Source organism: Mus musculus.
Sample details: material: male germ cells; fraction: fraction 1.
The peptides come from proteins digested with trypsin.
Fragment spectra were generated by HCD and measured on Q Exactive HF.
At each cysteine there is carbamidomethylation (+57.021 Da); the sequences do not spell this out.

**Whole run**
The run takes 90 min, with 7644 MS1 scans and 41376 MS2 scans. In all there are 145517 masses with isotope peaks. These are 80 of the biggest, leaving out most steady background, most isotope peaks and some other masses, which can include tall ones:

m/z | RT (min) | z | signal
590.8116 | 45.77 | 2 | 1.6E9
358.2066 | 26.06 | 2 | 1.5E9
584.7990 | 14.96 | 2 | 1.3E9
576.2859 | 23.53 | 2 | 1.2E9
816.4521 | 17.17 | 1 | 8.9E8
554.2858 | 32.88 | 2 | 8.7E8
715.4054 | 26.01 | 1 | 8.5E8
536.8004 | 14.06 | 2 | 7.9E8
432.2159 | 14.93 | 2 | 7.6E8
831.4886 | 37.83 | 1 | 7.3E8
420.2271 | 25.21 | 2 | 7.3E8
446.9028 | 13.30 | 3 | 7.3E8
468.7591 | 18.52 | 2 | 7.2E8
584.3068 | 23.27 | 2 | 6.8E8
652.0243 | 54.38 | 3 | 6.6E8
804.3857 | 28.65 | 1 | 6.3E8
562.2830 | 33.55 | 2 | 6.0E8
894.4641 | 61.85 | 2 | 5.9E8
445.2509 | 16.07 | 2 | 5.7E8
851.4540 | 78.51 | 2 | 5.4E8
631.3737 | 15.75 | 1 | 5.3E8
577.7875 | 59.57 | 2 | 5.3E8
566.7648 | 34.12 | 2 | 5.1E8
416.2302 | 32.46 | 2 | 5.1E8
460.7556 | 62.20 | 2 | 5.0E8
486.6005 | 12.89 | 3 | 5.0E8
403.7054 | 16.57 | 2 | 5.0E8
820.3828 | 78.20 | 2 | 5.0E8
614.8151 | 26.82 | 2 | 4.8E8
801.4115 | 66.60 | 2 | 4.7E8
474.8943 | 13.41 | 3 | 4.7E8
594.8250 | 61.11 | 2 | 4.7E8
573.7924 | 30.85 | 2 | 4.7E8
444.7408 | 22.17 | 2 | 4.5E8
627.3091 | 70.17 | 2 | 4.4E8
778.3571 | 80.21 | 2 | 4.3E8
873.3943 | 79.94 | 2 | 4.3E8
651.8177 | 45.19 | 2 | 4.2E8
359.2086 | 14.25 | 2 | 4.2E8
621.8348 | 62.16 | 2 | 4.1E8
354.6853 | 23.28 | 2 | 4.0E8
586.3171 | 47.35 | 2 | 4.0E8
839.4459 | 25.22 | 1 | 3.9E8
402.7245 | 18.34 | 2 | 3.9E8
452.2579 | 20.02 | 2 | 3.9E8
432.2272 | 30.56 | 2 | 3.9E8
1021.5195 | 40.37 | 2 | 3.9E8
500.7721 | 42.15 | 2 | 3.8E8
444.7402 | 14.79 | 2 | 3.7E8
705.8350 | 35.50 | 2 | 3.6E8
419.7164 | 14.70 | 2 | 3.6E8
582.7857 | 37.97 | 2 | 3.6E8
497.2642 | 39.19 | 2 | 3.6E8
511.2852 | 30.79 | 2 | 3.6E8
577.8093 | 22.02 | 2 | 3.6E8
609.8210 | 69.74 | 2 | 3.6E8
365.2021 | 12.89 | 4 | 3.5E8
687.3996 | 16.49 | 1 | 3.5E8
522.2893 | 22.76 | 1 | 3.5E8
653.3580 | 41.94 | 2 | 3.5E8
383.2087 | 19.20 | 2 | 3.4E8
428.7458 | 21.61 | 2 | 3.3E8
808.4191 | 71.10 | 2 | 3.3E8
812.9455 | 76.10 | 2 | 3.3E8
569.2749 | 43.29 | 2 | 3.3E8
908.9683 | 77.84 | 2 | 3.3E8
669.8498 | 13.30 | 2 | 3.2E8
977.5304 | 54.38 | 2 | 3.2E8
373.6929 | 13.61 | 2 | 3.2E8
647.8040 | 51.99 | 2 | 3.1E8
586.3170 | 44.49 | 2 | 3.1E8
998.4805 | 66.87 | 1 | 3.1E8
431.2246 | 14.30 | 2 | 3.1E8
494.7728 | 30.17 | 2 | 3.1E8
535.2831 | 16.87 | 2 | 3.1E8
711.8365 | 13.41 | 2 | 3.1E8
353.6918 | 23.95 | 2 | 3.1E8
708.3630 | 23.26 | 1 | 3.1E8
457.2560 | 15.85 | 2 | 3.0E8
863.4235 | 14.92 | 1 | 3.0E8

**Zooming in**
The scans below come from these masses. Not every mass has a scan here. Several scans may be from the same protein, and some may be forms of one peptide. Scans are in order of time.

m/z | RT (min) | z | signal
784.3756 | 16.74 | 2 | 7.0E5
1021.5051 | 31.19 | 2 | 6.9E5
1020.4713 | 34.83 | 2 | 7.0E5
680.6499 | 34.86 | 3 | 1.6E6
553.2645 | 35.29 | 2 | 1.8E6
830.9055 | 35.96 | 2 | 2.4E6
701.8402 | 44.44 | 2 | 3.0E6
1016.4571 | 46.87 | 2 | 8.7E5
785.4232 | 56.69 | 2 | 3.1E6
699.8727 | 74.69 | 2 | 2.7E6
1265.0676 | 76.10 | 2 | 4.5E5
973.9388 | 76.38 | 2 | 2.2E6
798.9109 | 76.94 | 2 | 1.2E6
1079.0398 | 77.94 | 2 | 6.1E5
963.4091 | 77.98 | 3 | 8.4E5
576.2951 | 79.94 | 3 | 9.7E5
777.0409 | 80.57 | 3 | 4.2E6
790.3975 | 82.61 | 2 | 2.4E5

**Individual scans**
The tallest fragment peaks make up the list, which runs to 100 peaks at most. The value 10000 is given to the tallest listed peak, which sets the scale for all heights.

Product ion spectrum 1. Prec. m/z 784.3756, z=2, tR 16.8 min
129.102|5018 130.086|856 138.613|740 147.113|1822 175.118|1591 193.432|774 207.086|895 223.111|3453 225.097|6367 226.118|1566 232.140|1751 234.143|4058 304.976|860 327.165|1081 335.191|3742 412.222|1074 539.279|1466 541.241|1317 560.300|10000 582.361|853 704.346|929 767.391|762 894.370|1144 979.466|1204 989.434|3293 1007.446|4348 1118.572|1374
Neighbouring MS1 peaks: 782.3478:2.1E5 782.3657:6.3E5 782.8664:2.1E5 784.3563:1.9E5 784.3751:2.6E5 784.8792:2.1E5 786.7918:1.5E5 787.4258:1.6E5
Assigned peaks: y_5 (560.300) | b_2 (225.097) | y_1-H2O (129.102) | b_10 (1007.446) | y_2 (234.143) | y_3 (335.191) | b_10-H2O (989.434) | y_1 (147.113) | internal-PQ (226.118) | y_11 (1118.572) | b_9 (894.370) | internal-PQT (327.165) | b_2-H2O (207.086) | y_1-NH3 (130.086)
Ranking: {"HSSHGSDVSLPQTSK picked at isotope +1": 0.99}

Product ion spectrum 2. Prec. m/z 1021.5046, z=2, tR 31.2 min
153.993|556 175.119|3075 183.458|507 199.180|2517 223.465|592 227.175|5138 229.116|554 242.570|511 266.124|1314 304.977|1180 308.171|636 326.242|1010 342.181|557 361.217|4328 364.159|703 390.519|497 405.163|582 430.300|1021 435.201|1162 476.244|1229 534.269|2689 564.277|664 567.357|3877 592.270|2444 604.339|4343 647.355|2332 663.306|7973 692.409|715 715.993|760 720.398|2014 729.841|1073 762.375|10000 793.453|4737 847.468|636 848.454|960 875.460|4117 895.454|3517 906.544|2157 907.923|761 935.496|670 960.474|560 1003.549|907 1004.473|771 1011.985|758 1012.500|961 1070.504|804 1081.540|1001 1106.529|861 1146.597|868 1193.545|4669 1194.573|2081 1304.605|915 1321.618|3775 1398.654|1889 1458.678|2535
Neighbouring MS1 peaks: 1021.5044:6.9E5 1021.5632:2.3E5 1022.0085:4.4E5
Assigned peaks: b_2 (227.175) | y_10 (1193.545) | y_5 (604.339) | y_3 (361.217) | y_11 (1321.618) | y_1 (175.119) | y_12 (1458.678) | a_2 (199.180) | b_6 (720.398) | y_4 (476.244) | y_12++ (729.841) | b_3 (326.242) | precursor-NH3++ (1012.500) | b_7 (848.454) | y_11-NH3 (1304.605) | y_9 (1106.529) | y_15++ (907.923) | precursor-H2O++ (1011.985) | a_6 (692.409) | b_8 (935.496)
Ranking: {"ILVEQHQSSWNDKDVSR picked at isotope +1": 0.99}

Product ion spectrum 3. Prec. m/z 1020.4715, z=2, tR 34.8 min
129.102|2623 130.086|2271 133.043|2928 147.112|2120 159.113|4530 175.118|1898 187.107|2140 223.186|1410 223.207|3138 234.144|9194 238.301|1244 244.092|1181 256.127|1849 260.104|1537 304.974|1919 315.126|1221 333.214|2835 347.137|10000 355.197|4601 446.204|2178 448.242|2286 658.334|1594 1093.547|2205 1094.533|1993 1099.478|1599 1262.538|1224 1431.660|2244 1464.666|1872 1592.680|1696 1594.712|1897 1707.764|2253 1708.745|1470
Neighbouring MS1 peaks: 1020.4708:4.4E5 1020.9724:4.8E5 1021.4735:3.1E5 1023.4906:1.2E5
Assigned peaks: b_3 (347.137) | y_2 (234.144) | a_2 (159.113) | immonium C(cam) (133.043) | y_3 (333.214) | y_1-H2O (129.102) | y_4 (448.242) | y_1-NH3 (130.086) | b_16 (1707.764) | y_14 (1431.660) | b_4 (446.204) | b_2 (187.107) | y_1 (147.112) | b_14 (1464.666) | internal-VC (260.104) | internal-QD (244.092)
Ranking: {"SVCVYGGGDRDGQIQDVSK": 0.99}

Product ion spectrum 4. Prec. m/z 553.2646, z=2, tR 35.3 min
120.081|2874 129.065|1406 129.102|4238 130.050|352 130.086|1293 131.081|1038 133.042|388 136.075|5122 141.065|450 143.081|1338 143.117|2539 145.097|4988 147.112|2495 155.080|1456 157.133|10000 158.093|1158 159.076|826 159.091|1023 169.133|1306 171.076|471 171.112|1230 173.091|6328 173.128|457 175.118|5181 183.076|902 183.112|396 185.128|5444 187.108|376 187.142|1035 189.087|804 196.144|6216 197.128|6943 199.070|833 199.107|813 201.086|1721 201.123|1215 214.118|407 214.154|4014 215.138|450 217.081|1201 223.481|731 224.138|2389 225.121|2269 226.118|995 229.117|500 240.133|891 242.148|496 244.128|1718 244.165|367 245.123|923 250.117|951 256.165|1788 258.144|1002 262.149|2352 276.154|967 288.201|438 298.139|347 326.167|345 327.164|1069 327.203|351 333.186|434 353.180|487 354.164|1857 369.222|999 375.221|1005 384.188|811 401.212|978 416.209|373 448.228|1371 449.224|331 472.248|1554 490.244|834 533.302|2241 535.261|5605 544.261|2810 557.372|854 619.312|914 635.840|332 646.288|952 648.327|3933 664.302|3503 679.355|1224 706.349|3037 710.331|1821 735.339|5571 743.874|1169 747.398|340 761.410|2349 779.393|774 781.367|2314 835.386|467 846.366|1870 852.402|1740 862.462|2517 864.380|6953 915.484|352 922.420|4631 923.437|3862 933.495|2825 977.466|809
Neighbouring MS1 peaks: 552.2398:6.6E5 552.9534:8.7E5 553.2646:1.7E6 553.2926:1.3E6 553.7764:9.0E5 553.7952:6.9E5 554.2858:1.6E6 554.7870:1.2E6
Assigned peaks: y_7 (864.380) | y_4 (535.261) | y_6 (735.339) | y_1 (175.118) | a_2 (214.154) | y_5 (664.302) | precursor-H2O++ (544.261) | b_2-H2O (224.138) | y_2 (262.149) | b_2-NH3 (225.121) | y_7-H2O (846.366) | b_3-NH3 (354.164) | y_3 (448.228) | y_1-NH3 (158.093) | immonium W (159.091) | y_5-H2O (646.288) | y_2-NH3 (245.123) | y_8 (977.466) | b_2 (242.148) | b_3-H2O (353.180)
Ranking: {"QLEAESWSR": 0.99}
Likely interfering peptide: TAATIDSLASR/2 at m/z 553.29, with b_2 (173.091) | b_3 (244.128) | y_3 (333.186) | y_5 (533.302) | y_6 (648.327) | y_7 (761.410) | y_8 (862.462) | y_9 (933.495)

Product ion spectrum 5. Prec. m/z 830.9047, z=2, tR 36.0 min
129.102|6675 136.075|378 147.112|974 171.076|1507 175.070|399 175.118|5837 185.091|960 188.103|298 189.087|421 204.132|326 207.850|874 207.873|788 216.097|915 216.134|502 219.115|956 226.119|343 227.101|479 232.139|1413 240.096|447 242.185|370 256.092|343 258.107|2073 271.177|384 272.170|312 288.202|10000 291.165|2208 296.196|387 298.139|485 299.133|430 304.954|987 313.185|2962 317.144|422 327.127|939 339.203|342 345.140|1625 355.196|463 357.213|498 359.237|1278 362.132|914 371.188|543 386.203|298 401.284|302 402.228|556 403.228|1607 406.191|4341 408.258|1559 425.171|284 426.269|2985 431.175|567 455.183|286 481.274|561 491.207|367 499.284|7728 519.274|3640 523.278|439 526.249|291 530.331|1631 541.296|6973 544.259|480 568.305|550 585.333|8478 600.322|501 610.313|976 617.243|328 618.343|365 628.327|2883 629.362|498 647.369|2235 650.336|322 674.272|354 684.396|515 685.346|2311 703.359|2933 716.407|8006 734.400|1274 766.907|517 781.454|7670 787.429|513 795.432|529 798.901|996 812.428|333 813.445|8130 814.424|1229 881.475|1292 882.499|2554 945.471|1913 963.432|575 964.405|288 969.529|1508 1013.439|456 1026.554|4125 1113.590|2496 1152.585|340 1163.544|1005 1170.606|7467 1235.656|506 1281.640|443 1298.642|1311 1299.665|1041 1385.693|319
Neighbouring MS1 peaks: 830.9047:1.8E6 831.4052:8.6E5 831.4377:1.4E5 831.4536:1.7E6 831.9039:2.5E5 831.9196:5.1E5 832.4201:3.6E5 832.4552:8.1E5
Assigned peaks: y_2 (288.202) | y_5 (585.333) | y_7 (781.454) | y_12 (1170.606) | y_1 (175.118) | y_10 (1026.554) | y_8 (882.499) | y_11 (1113.590) | b_3-H2O (258.107) | b_4-H2O (345.140) | y_9 (969.529) | y_3 (359.237) | y_5-NH3 (568.305) | y_6 (684.396) | internal-PEA (298.139) | y_13-NH3 (1281.640) | internal-TSQ-H2O (299.133) | internal-TSQ (317.144) | b_2 (175.070) | y_2-NH3 (271.177) | b_5 (491.207) | b_8-H2O (674.272) | y_12-H2O (1152.585) | y_14 (1385.693)
Ranking: {"SSTSQGSGSTPVPEALR": 0.99}

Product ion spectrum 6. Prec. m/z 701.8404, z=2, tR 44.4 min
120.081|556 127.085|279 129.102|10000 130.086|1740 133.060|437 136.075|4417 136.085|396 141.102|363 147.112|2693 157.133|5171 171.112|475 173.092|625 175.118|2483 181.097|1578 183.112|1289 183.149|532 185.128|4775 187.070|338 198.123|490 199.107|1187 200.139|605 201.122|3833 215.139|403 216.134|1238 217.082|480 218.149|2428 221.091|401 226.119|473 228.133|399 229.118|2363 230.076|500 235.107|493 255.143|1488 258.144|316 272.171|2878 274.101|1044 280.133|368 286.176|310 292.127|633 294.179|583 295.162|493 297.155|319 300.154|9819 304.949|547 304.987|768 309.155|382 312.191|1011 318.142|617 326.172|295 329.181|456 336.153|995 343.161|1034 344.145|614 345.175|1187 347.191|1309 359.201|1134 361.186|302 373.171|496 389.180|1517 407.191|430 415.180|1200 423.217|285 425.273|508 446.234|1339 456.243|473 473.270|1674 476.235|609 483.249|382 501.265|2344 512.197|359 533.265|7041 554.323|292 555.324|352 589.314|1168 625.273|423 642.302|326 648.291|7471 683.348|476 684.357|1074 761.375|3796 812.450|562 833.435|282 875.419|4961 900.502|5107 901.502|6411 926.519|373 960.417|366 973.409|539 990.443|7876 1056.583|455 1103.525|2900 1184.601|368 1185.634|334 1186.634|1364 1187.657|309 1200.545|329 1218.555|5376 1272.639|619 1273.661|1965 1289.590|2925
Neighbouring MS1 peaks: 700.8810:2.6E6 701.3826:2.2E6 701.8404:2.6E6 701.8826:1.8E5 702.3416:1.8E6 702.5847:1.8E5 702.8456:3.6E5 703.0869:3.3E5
Assigned peaks: b_3 (300.154) | y_9 (990.443) | y_6 (648.291) | y_5 (533.265) | y_11 (1218.555) | a_2 (157.133) | y_8 (875.419) | b_2 (185.128) | internal-DL-CO (201.122) | y_7 (761.375) | y_12 (1289.590) | y_10 (1103.525) | y_2 (272.171) | y_1 (175.118) | internal-DL (229.118) | y_2-NH3 (255.143) | y_4 (446.234) | internal-ADLD (415.180) | y_3 (359.201) | internal-LDN (343.161) | internal-DLD (344.145) | internal-NL-CO (200.139) | y_9-NH3 (973.409) | internal-DN (230.076) | internal-LDNL (456.243) | b_6-NH3 (625.273) | internal-NL (228.133) | internal-AD (187.070) | y_11-H2O (1200.545) | b_6 (642.302)
Ranking: {"IADLDNLDSSSPR": 0.99}

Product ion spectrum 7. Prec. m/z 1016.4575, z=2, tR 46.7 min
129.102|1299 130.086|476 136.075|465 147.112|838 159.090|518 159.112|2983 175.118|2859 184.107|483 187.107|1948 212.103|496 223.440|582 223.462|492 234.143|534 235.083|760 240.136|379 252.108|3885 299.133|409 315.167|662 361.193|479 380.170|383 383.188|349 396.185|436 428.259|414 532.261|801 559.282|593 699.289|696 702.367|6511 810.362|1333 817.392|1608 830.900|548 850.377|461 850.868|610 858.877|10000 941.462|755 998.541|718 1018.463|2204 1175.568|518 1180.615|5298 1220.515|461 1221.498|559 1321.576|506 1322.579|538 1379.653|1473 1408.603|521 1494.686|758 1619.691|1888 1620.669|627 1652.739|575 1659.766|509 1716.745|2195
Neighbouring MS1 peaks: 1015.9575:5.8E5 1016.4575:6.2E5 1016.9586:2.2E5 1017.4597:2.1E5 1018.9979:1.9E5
Assigned peaks: b_2 (252.108) | y_1 (175.118) | y_13 (1379.653) | b_2-NH3 (235.083) | y_14 (1494.686) | y_9 (941.462) | y_5 (559.282) | y_16 (1652.739) | y_11 (1175.568) | b_3 (380.170)
Ranking: {"NHQSAN(+0.98)GFFSPGVEAPESR": 0.80}

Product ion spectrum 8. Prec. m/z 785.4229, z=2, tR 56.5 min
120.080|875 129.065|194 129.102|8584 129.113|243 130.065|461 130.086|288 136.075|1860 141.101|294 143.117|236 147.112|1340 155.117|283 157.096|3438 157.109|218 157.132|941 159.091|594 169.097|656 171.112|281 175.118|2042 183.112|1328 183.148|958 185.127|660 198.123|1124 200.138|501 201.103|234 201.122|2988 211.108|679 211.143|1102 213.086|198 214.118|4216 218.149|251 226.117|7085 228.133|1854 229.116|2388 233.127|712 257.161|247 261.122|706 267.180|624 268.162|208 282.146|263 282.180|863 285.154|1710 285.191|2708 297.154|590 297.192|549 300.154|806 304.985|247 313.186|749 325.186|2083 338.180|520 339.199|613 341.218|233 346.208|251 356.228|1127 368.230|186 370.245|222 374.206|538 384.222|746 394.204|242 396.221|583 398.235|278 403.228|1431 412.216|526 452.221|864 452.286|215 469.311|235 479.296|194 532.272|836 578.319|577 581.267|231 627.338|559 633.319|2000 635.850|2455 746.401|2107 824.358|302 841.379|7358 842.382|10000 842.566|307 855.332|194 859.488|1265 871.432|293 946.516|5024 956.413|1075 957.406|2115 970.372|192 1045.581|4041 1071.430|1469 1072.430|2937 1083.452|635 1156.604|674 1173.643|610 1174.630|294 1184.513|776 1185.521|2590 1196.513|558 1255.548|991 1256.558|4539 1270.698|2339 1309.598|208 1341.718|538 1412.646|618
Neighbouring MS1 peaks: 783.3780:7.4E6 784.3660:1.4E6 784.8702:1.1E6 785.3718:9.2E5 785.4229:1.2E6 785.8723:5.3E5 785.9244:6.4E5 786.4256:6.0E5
Assigned peaks: y_1-H2O (129.102) | y_10 (946.516) | y_11 (1045.581) | a_2 (201.122) | y_13++ (635.850) | b_2 (229.116) | y_13 (1270.698) | y_8 (746.401) | internal-PQV (325.186) | y_7 (633.319) | y_5 (403.228) | y_1 (147.112) | y_9 (859.488) | y_6 (532.272) | b_3 (300.154) | b_2-H2O (211.108) | y_12-NH3 (1156.604) | y_12 (1173.643) | internal-APQ (297.154) | internal-VAPQ (396.221) | y_12-H2O++ (578.319) | y_13-NH3++ (627.338) | y_14 (1341.718) | internal-PQVS (412.216) | y_2-H2O (200.138) | y_1-NH3 (130.086) | b_3-H2O (282.146) | y_2 (218.149) | y_4 (346.208) | internal-VAP (268.162)
Ranking: {"EVAPQVSLLTEGGAAK": 0.99}
Likely interfering peptide: GVGVALDDPYENYR/2 at m/z 784.37, with b_2 (157.096) | y_1 (175.118) | b_3 (214.118) | b_4 (313.186) | y_2 (338.180) | b_5 (384.222) | y_3 (452.221) | y_4 (581.267) | y_6 (841.379) | y_7 (956.413) | y_8 (1071.430) | y_9 (1184.513) | y_10 (1255.548)

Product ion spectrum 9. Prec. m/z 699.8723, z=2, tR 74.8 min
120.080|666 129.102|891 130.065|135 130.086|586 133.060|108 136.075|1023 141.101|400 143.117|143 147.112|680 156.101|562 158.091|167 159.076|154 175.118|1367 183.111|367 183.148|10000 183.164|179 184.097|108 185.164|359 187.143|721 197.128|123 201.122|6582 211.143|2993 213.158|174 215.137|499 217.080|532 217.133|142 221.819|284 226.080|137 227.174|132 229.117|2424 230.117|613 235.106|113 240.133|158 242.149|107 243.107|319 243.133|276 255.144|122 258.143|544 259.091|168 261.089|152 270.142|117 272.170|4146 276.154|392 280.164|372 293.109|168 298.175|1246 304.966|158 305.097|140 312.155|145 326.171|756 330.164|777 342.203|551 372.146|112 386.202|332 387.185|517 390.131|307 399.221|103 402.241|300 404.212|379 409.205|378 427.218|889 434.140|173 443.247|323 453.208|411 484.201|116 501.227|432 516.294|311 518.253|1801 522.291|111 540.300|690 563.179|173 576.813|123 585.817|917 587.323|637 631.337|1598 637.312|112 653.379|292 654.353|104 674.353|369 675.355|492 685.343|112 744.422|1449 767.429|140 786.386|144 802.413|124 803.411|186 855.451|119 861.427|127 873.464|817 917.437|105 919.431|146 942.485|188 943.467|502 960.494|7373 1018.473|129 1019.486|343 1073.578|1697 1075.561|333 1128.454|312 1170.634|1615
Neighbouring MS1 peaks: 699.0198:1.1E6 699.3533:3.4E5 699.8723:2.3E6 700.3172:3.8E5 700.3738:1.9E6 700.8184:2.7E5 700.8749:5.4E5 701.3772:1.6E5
Assigned peaks: internal-IP-CO (183.148) | y_8 (960.494) | a_2 (201.122) | internal-IP (211.143) | b_2 (229.117) | y_4 (518.253) | y_9 (1073.578) | y_10 (1170.634) | y_5 (631.337) | y_6 (744.422) | a_3 (298.175) | y_10++ (585.817) | y_1-H2O (129.102) | internal-PISE (427.218) | y_7 (873.464) | internal-ISE (330.164) | b_3 (326.171) | internal-PISEL (540.300) | y_1 (147.112) | y_1-NH3 (130.086) | y_2-H2O (258.143) | internal-SE (217.080) | y_3-NH3 (387.185) | y_8-NH3 (943.467) | internal-EL-CO (215.137) | y_4-NH3 (501.227) | y_2 (276.154) | y_3 (404.212) | y_3-H2O (386.202) | internal-ISEL (443.247) | internal-NQ (243.107) | internal-EL (243.133) | y_8-H2O (942.485) | internal-ISE-H2O (312.155) | internal-LL (227.174) | y_10-H2O++ (576.813) | y_7-H2O (855.451) | b_6-H2O (637.312)
Ranking: {"DIPISELLNQEK": 0.99}
Likely interfering peptide: DLLVTGAYEITDQSGGAGGLR/3 at m/z 698.35, with y_1 (175.118) | b_3 (342.203) | y_4 (402.241) | y_7 (587.323) | y_8 (674.353) | y_9 (802.413) | y_10 (917.437) | b_10 (1075.561)

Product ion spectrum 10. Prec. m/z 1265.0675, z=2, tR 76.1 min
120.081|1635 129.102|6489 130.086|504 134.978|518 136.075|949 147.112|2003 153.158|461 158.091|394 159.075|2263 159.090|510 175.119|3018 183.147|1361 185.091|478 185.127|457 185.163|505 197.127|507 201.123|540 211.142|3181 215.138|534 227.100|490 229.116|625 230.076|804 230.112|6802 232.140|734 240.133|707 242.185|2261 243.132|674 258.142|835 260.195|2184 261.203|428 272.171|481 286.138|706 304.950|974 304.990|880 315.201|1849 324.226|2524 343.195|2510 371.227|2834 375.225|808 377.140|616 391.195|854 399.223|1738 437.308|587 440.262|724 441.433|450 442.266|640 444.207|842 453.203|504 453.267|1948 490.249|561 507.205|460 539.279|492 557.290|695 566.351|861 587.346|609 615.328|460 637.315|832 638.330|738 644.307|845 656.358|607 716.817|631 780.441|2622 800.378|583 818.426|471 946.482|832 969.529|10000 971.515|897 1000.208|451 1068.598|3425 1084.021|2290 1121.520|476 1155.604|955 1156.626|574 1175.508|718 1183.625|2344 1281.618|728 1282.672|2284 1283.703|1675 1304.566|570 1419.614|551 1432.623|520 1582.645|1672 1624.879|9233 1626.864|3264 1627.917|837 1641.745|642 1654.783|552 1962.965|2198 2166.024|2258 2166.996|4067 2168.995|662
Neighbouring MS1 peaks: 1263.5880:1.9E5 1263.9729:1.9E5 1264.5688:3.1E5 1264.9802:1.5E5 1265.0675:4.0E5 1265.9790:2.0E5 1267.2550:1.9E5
Assigned peaks: y_1-H2O (129.102) | b_3 (371.227) | b_2 (242.185) | y_2 (260.195) | y_1 (147.112) | immonium F (120.081) | immonium Y (136.075) | y_5 (637.315) | b_8 (946.482) | y_3 (375.225) | y_6 (800.378) | y_4 (490.249) | y_1-NH3 (130.086)
Ranking: {"LKELFDAEYDEGESTYFDDLK picked at isotope +2": 0.90}

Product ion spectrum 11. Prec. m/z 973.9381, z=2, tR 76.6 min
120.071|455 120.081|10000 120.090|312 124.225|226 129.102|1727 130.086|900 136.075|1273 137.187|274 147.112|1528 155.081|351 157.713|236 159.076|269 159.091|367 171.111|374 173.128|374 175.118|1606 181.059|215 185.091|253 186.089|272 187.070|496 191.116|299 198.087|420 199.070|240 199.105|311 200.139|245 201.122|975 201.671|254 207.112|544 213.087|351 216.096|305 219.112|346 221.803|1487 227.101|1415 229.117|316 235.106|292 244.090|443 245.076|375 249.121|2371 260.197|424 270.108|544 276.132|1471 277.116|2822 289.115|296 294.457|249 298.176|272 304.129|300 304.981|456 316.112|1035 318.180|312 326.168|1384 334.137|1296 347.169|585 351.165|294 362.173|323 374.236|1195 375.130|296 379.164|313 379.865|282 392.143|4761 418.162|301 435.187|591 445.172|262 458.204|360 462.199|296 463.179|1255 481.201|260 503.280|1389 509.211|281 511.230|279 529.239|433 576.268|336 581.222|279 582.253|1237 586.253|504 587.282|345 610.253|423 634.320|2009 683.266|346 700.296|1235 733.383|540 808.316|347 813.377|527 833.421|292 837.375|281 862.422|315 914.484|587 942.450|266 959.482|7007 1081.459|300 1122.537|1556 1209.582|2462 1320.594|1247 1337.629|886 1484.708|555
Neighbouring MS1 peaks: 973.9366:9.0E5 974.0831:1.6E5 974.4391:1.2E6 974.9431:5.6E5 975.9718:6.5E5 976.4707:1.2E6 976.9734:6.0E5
Assigned peaks: immonium F (120.081) | y_8 (959.482) | b_3 (392.143) | b_2 (277.116) | y_10 (1209.582) | a_2 (249.121) | y_5 (634.320) | y_1-H2O (129.102) | y_9 (1122.537) | y_1 (147.112) | internal-FQ (276.132) | internal-PE (227.101) | y_4 (503.280) | internal-PEV (326.168) | internal-DAF (334.137) | immonium Y (136.075) | b_4 (463.179) | y_11-NH3 (1320.594) | a_5 (582.253) | internal-PEVMEN (700.296) | y_3 (374.236) | internal-EDA (316.112) | internal-EV-CO (201.122) | y_1-NH3 (130.086) | y_11 (1337.629) | a_4 (435.187) | internal-AFQ (347.169) | y_12 (1484.708) | y_6 (733.383) | internal-PEVME (586.253) | internal-DA (187.070) | internal-EN (244.090) | y_2 (260.197) | b_5 (610.253) | internal-QS-H2O (198.087) | internal-ED (245.076) | b_7-NH3 (808.316) | internal-AF (219.112) | internal-EV (229.117) | y_7 (862.422) | internal-PE-CO (199.105) | internal-QS (216.096) | internal-AF-CO (191.116) | internal-DAFQ (462.199) | internal-MEN (375.130) | internal-DA-CO (159.076) | y_8-NH3 (942.450) | b_4-H2O (445.172)
Ranking: {"FEDAFQSYPEVMENIK": 0.99}

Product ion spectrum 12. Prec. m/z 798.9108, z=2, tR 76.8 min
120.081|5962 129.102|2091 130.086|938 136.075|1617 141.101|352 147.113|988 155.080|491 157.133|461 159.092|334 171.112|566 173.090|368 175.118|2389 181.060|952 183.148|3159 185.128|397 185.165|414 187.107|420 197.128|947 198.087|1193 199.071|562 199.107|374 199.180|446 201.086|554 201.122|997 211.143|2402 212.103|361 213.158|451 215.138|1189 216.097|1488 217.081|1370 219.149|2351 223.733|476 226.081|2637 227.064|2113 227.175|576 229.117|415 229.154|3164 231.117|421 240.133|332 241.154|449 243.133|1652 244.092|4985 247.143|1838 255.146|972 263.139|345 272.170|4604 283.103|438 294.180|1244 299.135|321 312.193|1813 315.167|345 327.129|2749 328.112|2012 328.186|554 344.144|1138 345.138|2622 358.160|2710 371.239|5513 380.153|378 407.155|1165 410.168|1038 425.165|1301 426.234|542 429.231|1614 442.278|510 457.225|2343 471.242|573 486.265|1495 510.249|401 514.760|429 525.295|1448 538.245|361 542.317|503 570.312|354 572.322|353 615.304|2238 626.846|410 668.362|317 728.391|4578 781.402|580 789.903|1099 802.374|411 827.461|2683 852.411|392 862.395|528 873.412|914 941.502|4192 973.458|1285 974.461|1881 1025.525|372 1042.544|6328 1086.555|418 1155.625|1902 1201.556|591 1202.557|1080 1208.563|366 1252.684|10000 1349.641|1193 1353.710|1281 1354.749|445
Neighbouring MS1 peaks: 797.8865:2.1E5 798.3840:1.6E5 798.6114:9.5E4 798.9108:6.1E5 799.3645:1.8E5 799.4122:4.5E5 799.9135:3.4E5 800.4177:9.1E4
Assigned peaks: y_11 (1252.684) | y_9 (1042.544) | y_3 (371.239) | b_2 (244.092) | y_2 (272.170) | y_6 (728.391) | y_8 (941.502) | internal-PL-CO (183.148) | b_3-H2O (327.129) | internal-LED (358.160) | y_7 (827.461) | b_2-H2O (226.081) | b_3 (345.138) | internal-PL (211.143) | y_1 (175.118) | internal-VLED (457.225) | y_5 (615.304) | b_2-NH3 (227.064) | b_3-NH3 (328.112) | y_10 (1155.625) | internal-LE (243.133) | y_4 (486.265) | a_2 (216.097) | internal-DT (217.081) | b_4-NH3 (425.165) | internal-LT (215.138) | internal-EDV (344.144) | precursor-H2O++ (789.903) | y_2-NH3 (255.146) | internal-VP (197.128) | internal-TP-CO (171.112) | internal-DT-H2O (199.071) | internal-PLTN (426.234) | internal-VL (213.158) | internal-VL-CO (185.165) | y_11++ (626.846) | b_8-NH3 (852.411) | internal-TP (199.107) | y_9-NH3 (1025.525) | b_11-H2O (1208.563) | b_5-NH3 (538.245) | internal-TNV (315.167) | y_12-H2O++ (668.362)
Ranking: {"QDTPLTNVLEDVPR": 0.99}

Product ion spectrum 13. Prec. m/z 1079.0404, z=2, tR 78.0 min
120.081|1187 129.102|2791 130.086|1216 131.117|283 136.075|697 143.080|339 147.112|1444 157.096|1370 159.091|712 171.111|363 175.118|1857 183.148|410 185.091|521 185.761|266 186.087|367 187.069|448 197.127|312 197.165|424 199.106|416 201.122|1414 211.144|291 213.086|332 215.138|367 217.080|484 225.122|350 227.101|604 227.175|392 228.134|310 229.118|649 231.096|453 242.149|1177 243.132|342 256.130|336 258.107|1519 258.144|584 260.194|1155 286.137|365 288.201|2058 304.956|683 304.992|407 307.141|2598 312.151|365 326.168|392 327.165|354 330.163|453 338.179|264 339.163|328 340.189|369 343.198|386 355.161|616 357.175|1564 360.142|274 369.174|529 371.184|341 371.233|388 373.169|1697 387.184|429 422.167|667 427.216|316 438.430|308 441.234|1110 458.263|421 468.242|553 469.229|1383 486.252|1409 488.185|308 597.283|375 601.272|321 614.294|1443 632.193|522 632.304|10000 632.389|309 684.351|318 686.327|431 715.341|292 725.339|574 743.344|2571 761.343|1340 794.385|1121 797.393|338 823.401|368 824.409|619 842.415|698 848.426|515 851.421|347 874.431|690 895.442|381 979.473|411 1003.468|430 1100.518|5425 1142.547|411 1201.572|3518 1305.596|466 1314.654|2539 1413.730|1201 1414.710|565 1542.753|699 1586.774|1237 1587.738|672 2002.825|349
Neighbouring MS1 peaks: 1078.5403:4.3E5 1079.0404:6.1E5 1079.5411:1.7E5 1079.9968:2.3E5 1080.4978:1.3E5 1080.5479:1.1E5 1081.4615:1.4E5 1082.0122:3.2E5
Assigned peaks: y_5 (632.304) | y_9 (1100.518) | y_10 (1201.572) | a_2 (129.102) | y_2 (307.141) | b_7 (743.344) | y_11 (1314.654) | b_4 (373.169) | internal-DLQ (357.175) | internal-QE (258.107) | y_1 (147.112) | y_5-H2O (614.294) | internal-VT (201.122) | b_5 (486.252) | internal-PEIE (469.229) | b_2 (157.096) | y_6 (761.343) | y_1-NH3 (130.086) | y_12 (1413.730) | internal-LQ (242.149) | internal-ITPE (441.234) | y_13 (1542.753) | b_8 (842.415) | y_7 (874.431) | y_3 (422.167) | internal-DL (229.118) | b_8-H2O (824.409) | b_4-H2O (355.161) | internal-PE (227.101) | b_3 (258.144) | b_7-H2O (725.339) | b_5-H2O (468.242) | internal-TD (217.080) | internal-TDL (330.163) | y_8 (1003.468) | internal-TP (199.106) | internal-PL-CO (183.148) | internal-PLD (326.168) | b_6-NH3 (597.283) | internal-IT (215.138) | internal-TDL-H2O (312.151) | internal-TP-CO (171.111) | internal-EI-H2O (225.122) | internal-EI (243.132) | internal-IT-H2O (197.127) | internal-PL (211.144)
Ranking: {"GVTDLQEVITPEIEPLDCK picked at isotope +1": 0.99}

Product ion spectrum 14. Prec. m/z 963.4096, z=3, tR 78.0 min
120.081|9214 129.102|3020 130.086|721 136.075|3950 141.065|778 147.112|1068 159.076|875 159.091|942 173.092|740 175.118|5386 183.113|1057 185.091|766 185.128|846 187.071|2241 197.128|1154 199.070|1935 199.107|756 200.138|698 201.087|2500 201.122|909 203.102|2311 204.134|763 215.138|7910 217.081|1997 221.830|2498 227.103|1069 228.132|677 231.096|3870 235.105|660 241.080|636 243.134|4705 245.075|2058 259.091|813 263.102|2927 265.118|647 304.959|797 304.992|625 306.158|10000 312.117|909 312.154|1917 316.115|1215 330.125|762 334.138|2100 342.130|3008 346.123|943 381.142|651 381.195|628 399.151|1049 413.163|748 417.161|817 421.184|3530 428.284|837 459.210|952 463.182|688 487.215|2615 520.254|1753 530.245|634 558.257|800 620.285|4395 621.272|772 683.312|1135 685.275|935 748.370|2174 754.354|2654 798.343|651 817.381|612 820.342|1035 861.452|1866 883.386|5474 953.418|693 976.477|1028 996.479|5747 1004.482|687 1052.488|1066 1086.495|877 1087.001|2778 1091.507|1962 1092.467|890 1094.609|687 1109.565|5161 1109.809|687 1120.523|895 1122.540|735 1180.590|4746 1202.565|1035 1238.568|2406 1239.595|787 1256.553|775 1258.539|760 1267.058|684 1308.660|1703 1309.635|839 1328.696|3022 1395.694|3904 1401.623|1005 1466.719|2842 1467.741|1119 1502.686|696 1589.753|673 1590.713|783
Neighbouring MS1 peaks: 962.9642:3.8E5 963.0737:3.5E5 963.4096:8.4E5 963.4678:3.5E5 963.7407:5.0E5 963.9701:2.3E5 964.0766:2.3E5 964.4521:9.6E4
Assigned peaks: immonium F (120.081) | a_2 (215.138) | y_1 (175.118) | b_2 (243.134) | y_5 (620.285) | immonium Y (136.075) | b_4-H2O (487.215) | y_10 (1238.568) | y_6 (748.370) | internal-FDA (334.138) | y_9 (1091.507) | y_7 (861.452) | y_8 (976.477) | y_11 (1401.623) | b_5-H2O (558.257) | y_12 (1502.686) | internal-FDAE (463.182)
Ranking: {"ELFDAEYDEGESTYFDDLKGEMQR picked at isotope +1": 0.90}

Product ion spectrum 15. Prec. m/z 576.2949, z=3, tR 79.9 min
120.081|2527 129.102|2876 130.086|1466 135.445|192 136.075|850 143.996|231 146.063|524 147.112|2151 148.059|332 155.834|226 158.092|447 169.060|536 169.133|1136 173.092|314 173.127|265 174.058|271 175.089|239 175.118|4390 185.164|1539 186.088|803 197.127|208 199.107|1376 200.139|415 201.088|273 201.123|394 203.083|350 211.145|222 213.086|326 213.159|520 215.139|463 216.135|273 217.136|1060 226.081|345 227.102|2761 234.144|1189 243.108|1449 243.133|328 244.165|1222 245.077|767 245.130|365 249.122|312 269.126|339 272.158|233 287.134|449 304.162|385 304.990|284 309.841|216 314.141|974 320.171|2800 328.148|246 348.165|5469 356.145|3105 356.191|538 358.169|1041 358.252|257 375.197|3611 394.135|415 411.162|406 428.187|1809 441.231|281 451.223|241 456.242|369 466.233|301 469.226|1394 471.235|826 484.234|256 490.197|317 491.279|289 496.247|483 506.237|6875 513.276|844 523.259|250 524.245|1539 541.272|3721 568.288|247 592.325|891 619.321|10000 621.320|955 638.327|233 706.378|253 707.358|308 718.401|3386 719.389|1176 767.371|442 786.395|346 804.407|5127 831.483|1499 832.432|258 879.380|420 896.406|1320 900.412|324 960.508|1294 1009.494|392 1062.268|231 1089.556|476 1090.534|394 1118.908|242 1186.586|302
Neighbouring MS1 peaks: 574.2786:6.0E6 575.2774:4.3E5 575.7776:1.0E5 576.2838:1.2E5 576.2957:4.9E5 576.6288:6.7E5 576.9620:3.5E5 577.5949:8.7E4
Assigned peaks: y_5 (619.321) | y_4 (506.237) | y_1 (175.118) | b_5 (541.272) | y_3 (375.197) | internal-PEE (356.145) | internal-PE (227.102) | b_4 (428.187) | internal-LV-CO (185.164) | b_5-NH3 (524.245) | y_7 (831.483) | internal-NQ (243.108) | internal-IPEE (469.226) | internal-PE-CO (199.107) | b_8 (896.406) | y_8 (960.508) | internal-LM-CO (217.136) | y_3-NH3 (358.169) | b_3 (314.141) | a_5 (513.276) | b_2 (186.088) | internal-QNI (356.191) | b_2-NH3 (169.060) | internal-LV (213.159) | y_9 (1089.556) | internal-EL-CO (215.139) | y_2-NH3 (287.134) | a_2 (158.092) | b_7 (767.371) | b_8-NH3 (879.380) | b_4-NH3 (411.162) | b_10-H2O (1090.534) | b_9 (1009.494) | y_2 (304.162) | internal-LM (245.130) | internal-MA (203.083) | internal-EL (243.133) | internal-AE-CO (173.092) | internal-AE (201.088) | b_5-H2O (523.259) | internal-MA-CO (175.089) | b_6 (638.327) | internal-IP (211.145)
Ranking: {"ANQNIPEELVLMAER": 0.99}

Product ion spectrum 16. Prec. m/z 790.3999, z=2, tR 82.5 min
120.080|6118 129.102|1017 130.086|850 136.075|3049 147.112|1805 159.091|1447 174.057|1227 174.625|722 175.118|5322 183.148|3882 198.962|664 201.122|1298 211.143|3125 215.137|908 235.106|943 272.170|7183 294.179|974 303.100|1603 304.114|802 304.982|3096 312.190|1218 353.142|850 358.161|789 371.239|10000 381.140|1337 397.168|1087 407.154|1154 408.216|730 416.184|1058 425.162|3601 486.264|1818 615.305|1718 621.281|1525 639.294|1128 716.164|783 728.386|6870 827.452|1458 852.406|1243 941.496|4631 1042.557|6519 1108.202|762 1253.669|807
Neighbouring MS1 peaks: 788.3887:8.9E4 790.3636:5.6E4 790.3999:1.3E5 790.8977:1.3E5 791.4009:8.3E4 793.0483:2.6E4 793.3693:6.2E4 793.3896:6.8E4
Compared with scan 12, this peptide measures about 17.02 Da lighter. Shared peaks include scan 12's y_2, y_3, y_4, y_5, y_6, y_7, y_8 and y_9.
Assigned peaks: y_3 (371.239) | y_2 (272.170) | y_6 (728.386) | y_9 (1042.557) | y_1 (175.118) | y_8 (941.496) | internal-PL-CO (183.148) | b_4 (425.162) | internal-PL (211.143) | y_4 (486.264) | y_5 (615.305) | b_6-H2O (621.281) | y_7 (827.452) | b_8 (852.406) | internal-TPL (312.190) | b_4-H2O (407.154) | b_6 (639.294) | a_4 (397.168) | internal-TPL-H2O (294.179) | internal-LT (215.137) | internal-LED (358.161)
Ranking: {"(-17.03)-QDTPLTNVLEDVPR": 0.98}

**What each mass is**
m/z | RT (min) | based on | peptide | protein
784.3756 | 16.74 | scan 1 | HSSHGSDVSLPQTSK picked at isotope +1 | Akap13
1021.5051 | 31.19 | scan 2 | ILVEQHQSSWNDKDVSR picked at isotope +1 | Pex3
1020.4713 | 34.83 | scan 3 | SVCVYGGGDRDGQIQDVSK | Ddx43
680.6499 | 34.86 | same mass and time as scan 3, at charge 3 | SVCVYGGGDRDGQIQDVSK | Ddx43
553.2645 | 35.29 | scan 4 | QLEAESWSR | Akap13
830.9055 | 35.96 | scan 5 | SSTSQGSGSTPVPEALR | Ezhip
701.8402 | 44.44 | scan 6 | IADLDNLDSSSPR | Ezhip
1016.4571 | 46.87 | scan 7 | NHQSAN(+0.98)GFFSPGVEAPESR (uncertain) | Akap13, if the peptide is right
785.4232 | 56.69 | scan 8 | EVAPQVSLLTEGGAAK | Akap13
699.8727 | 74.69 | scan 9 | DIPISELLNQEK | Akap13
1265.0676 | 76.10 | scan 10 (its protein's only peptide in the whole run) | LKELFDAEYDEGESTYFDDLK picked at isotope +2 | Bms1 (rests on one peptide)
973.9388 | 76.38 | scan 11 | FEDAFQSYPEVMENIK | Ddx43
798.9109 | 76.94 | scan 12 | QDTPLTNVLEDVPR | Akap13
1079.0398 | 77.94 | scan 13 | GVTDLQEVITPEIEPLDCK picked at isotope +1 | Akap13
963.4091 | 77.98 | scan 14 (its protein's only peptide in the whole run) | ELFDAEYDEGESTYFDDLKGEMQR picked at isotope +1 | Bms1 (rests on one peptide)
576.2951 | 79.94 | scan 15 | ANQNIPEELVLMAER | Ddx43
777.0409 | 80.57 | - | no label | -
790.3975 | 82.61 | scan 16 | (-17.03)-QDTPLTNVLEDVPR | Akap13

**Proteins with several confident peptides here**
- Scans 1, 4, 8, 9, 12, 13 and 16: 6 peptides of A-kinase anchor protein 13 (Akap13, E9Q394). These scans cover residues 742-755, 983-998, 1094-1105, 1119-1137, 1450-1464 and 1933-1941 of its 2776 residues. Scan 7 may belong here too.
- Scans 3, 11 and 15: 3 peptides of RNA helicase (Ddx43, D3Z6P9). These scans cover residues 241-256, 344-362 and 607-621 of its 646 residues.
- Scans 5 and 6: 2 peptides of EZH inhibitory protein (Ezhip, B1B0V2). These scans cover residues 195-211 and 555-567 of its 589 residues.
- Scans 10 and 14: 2 peptides of MKIAA0187 protein (Bms1, Q6ZQH0). These scans cover residues 839-864 of its 1287 residues.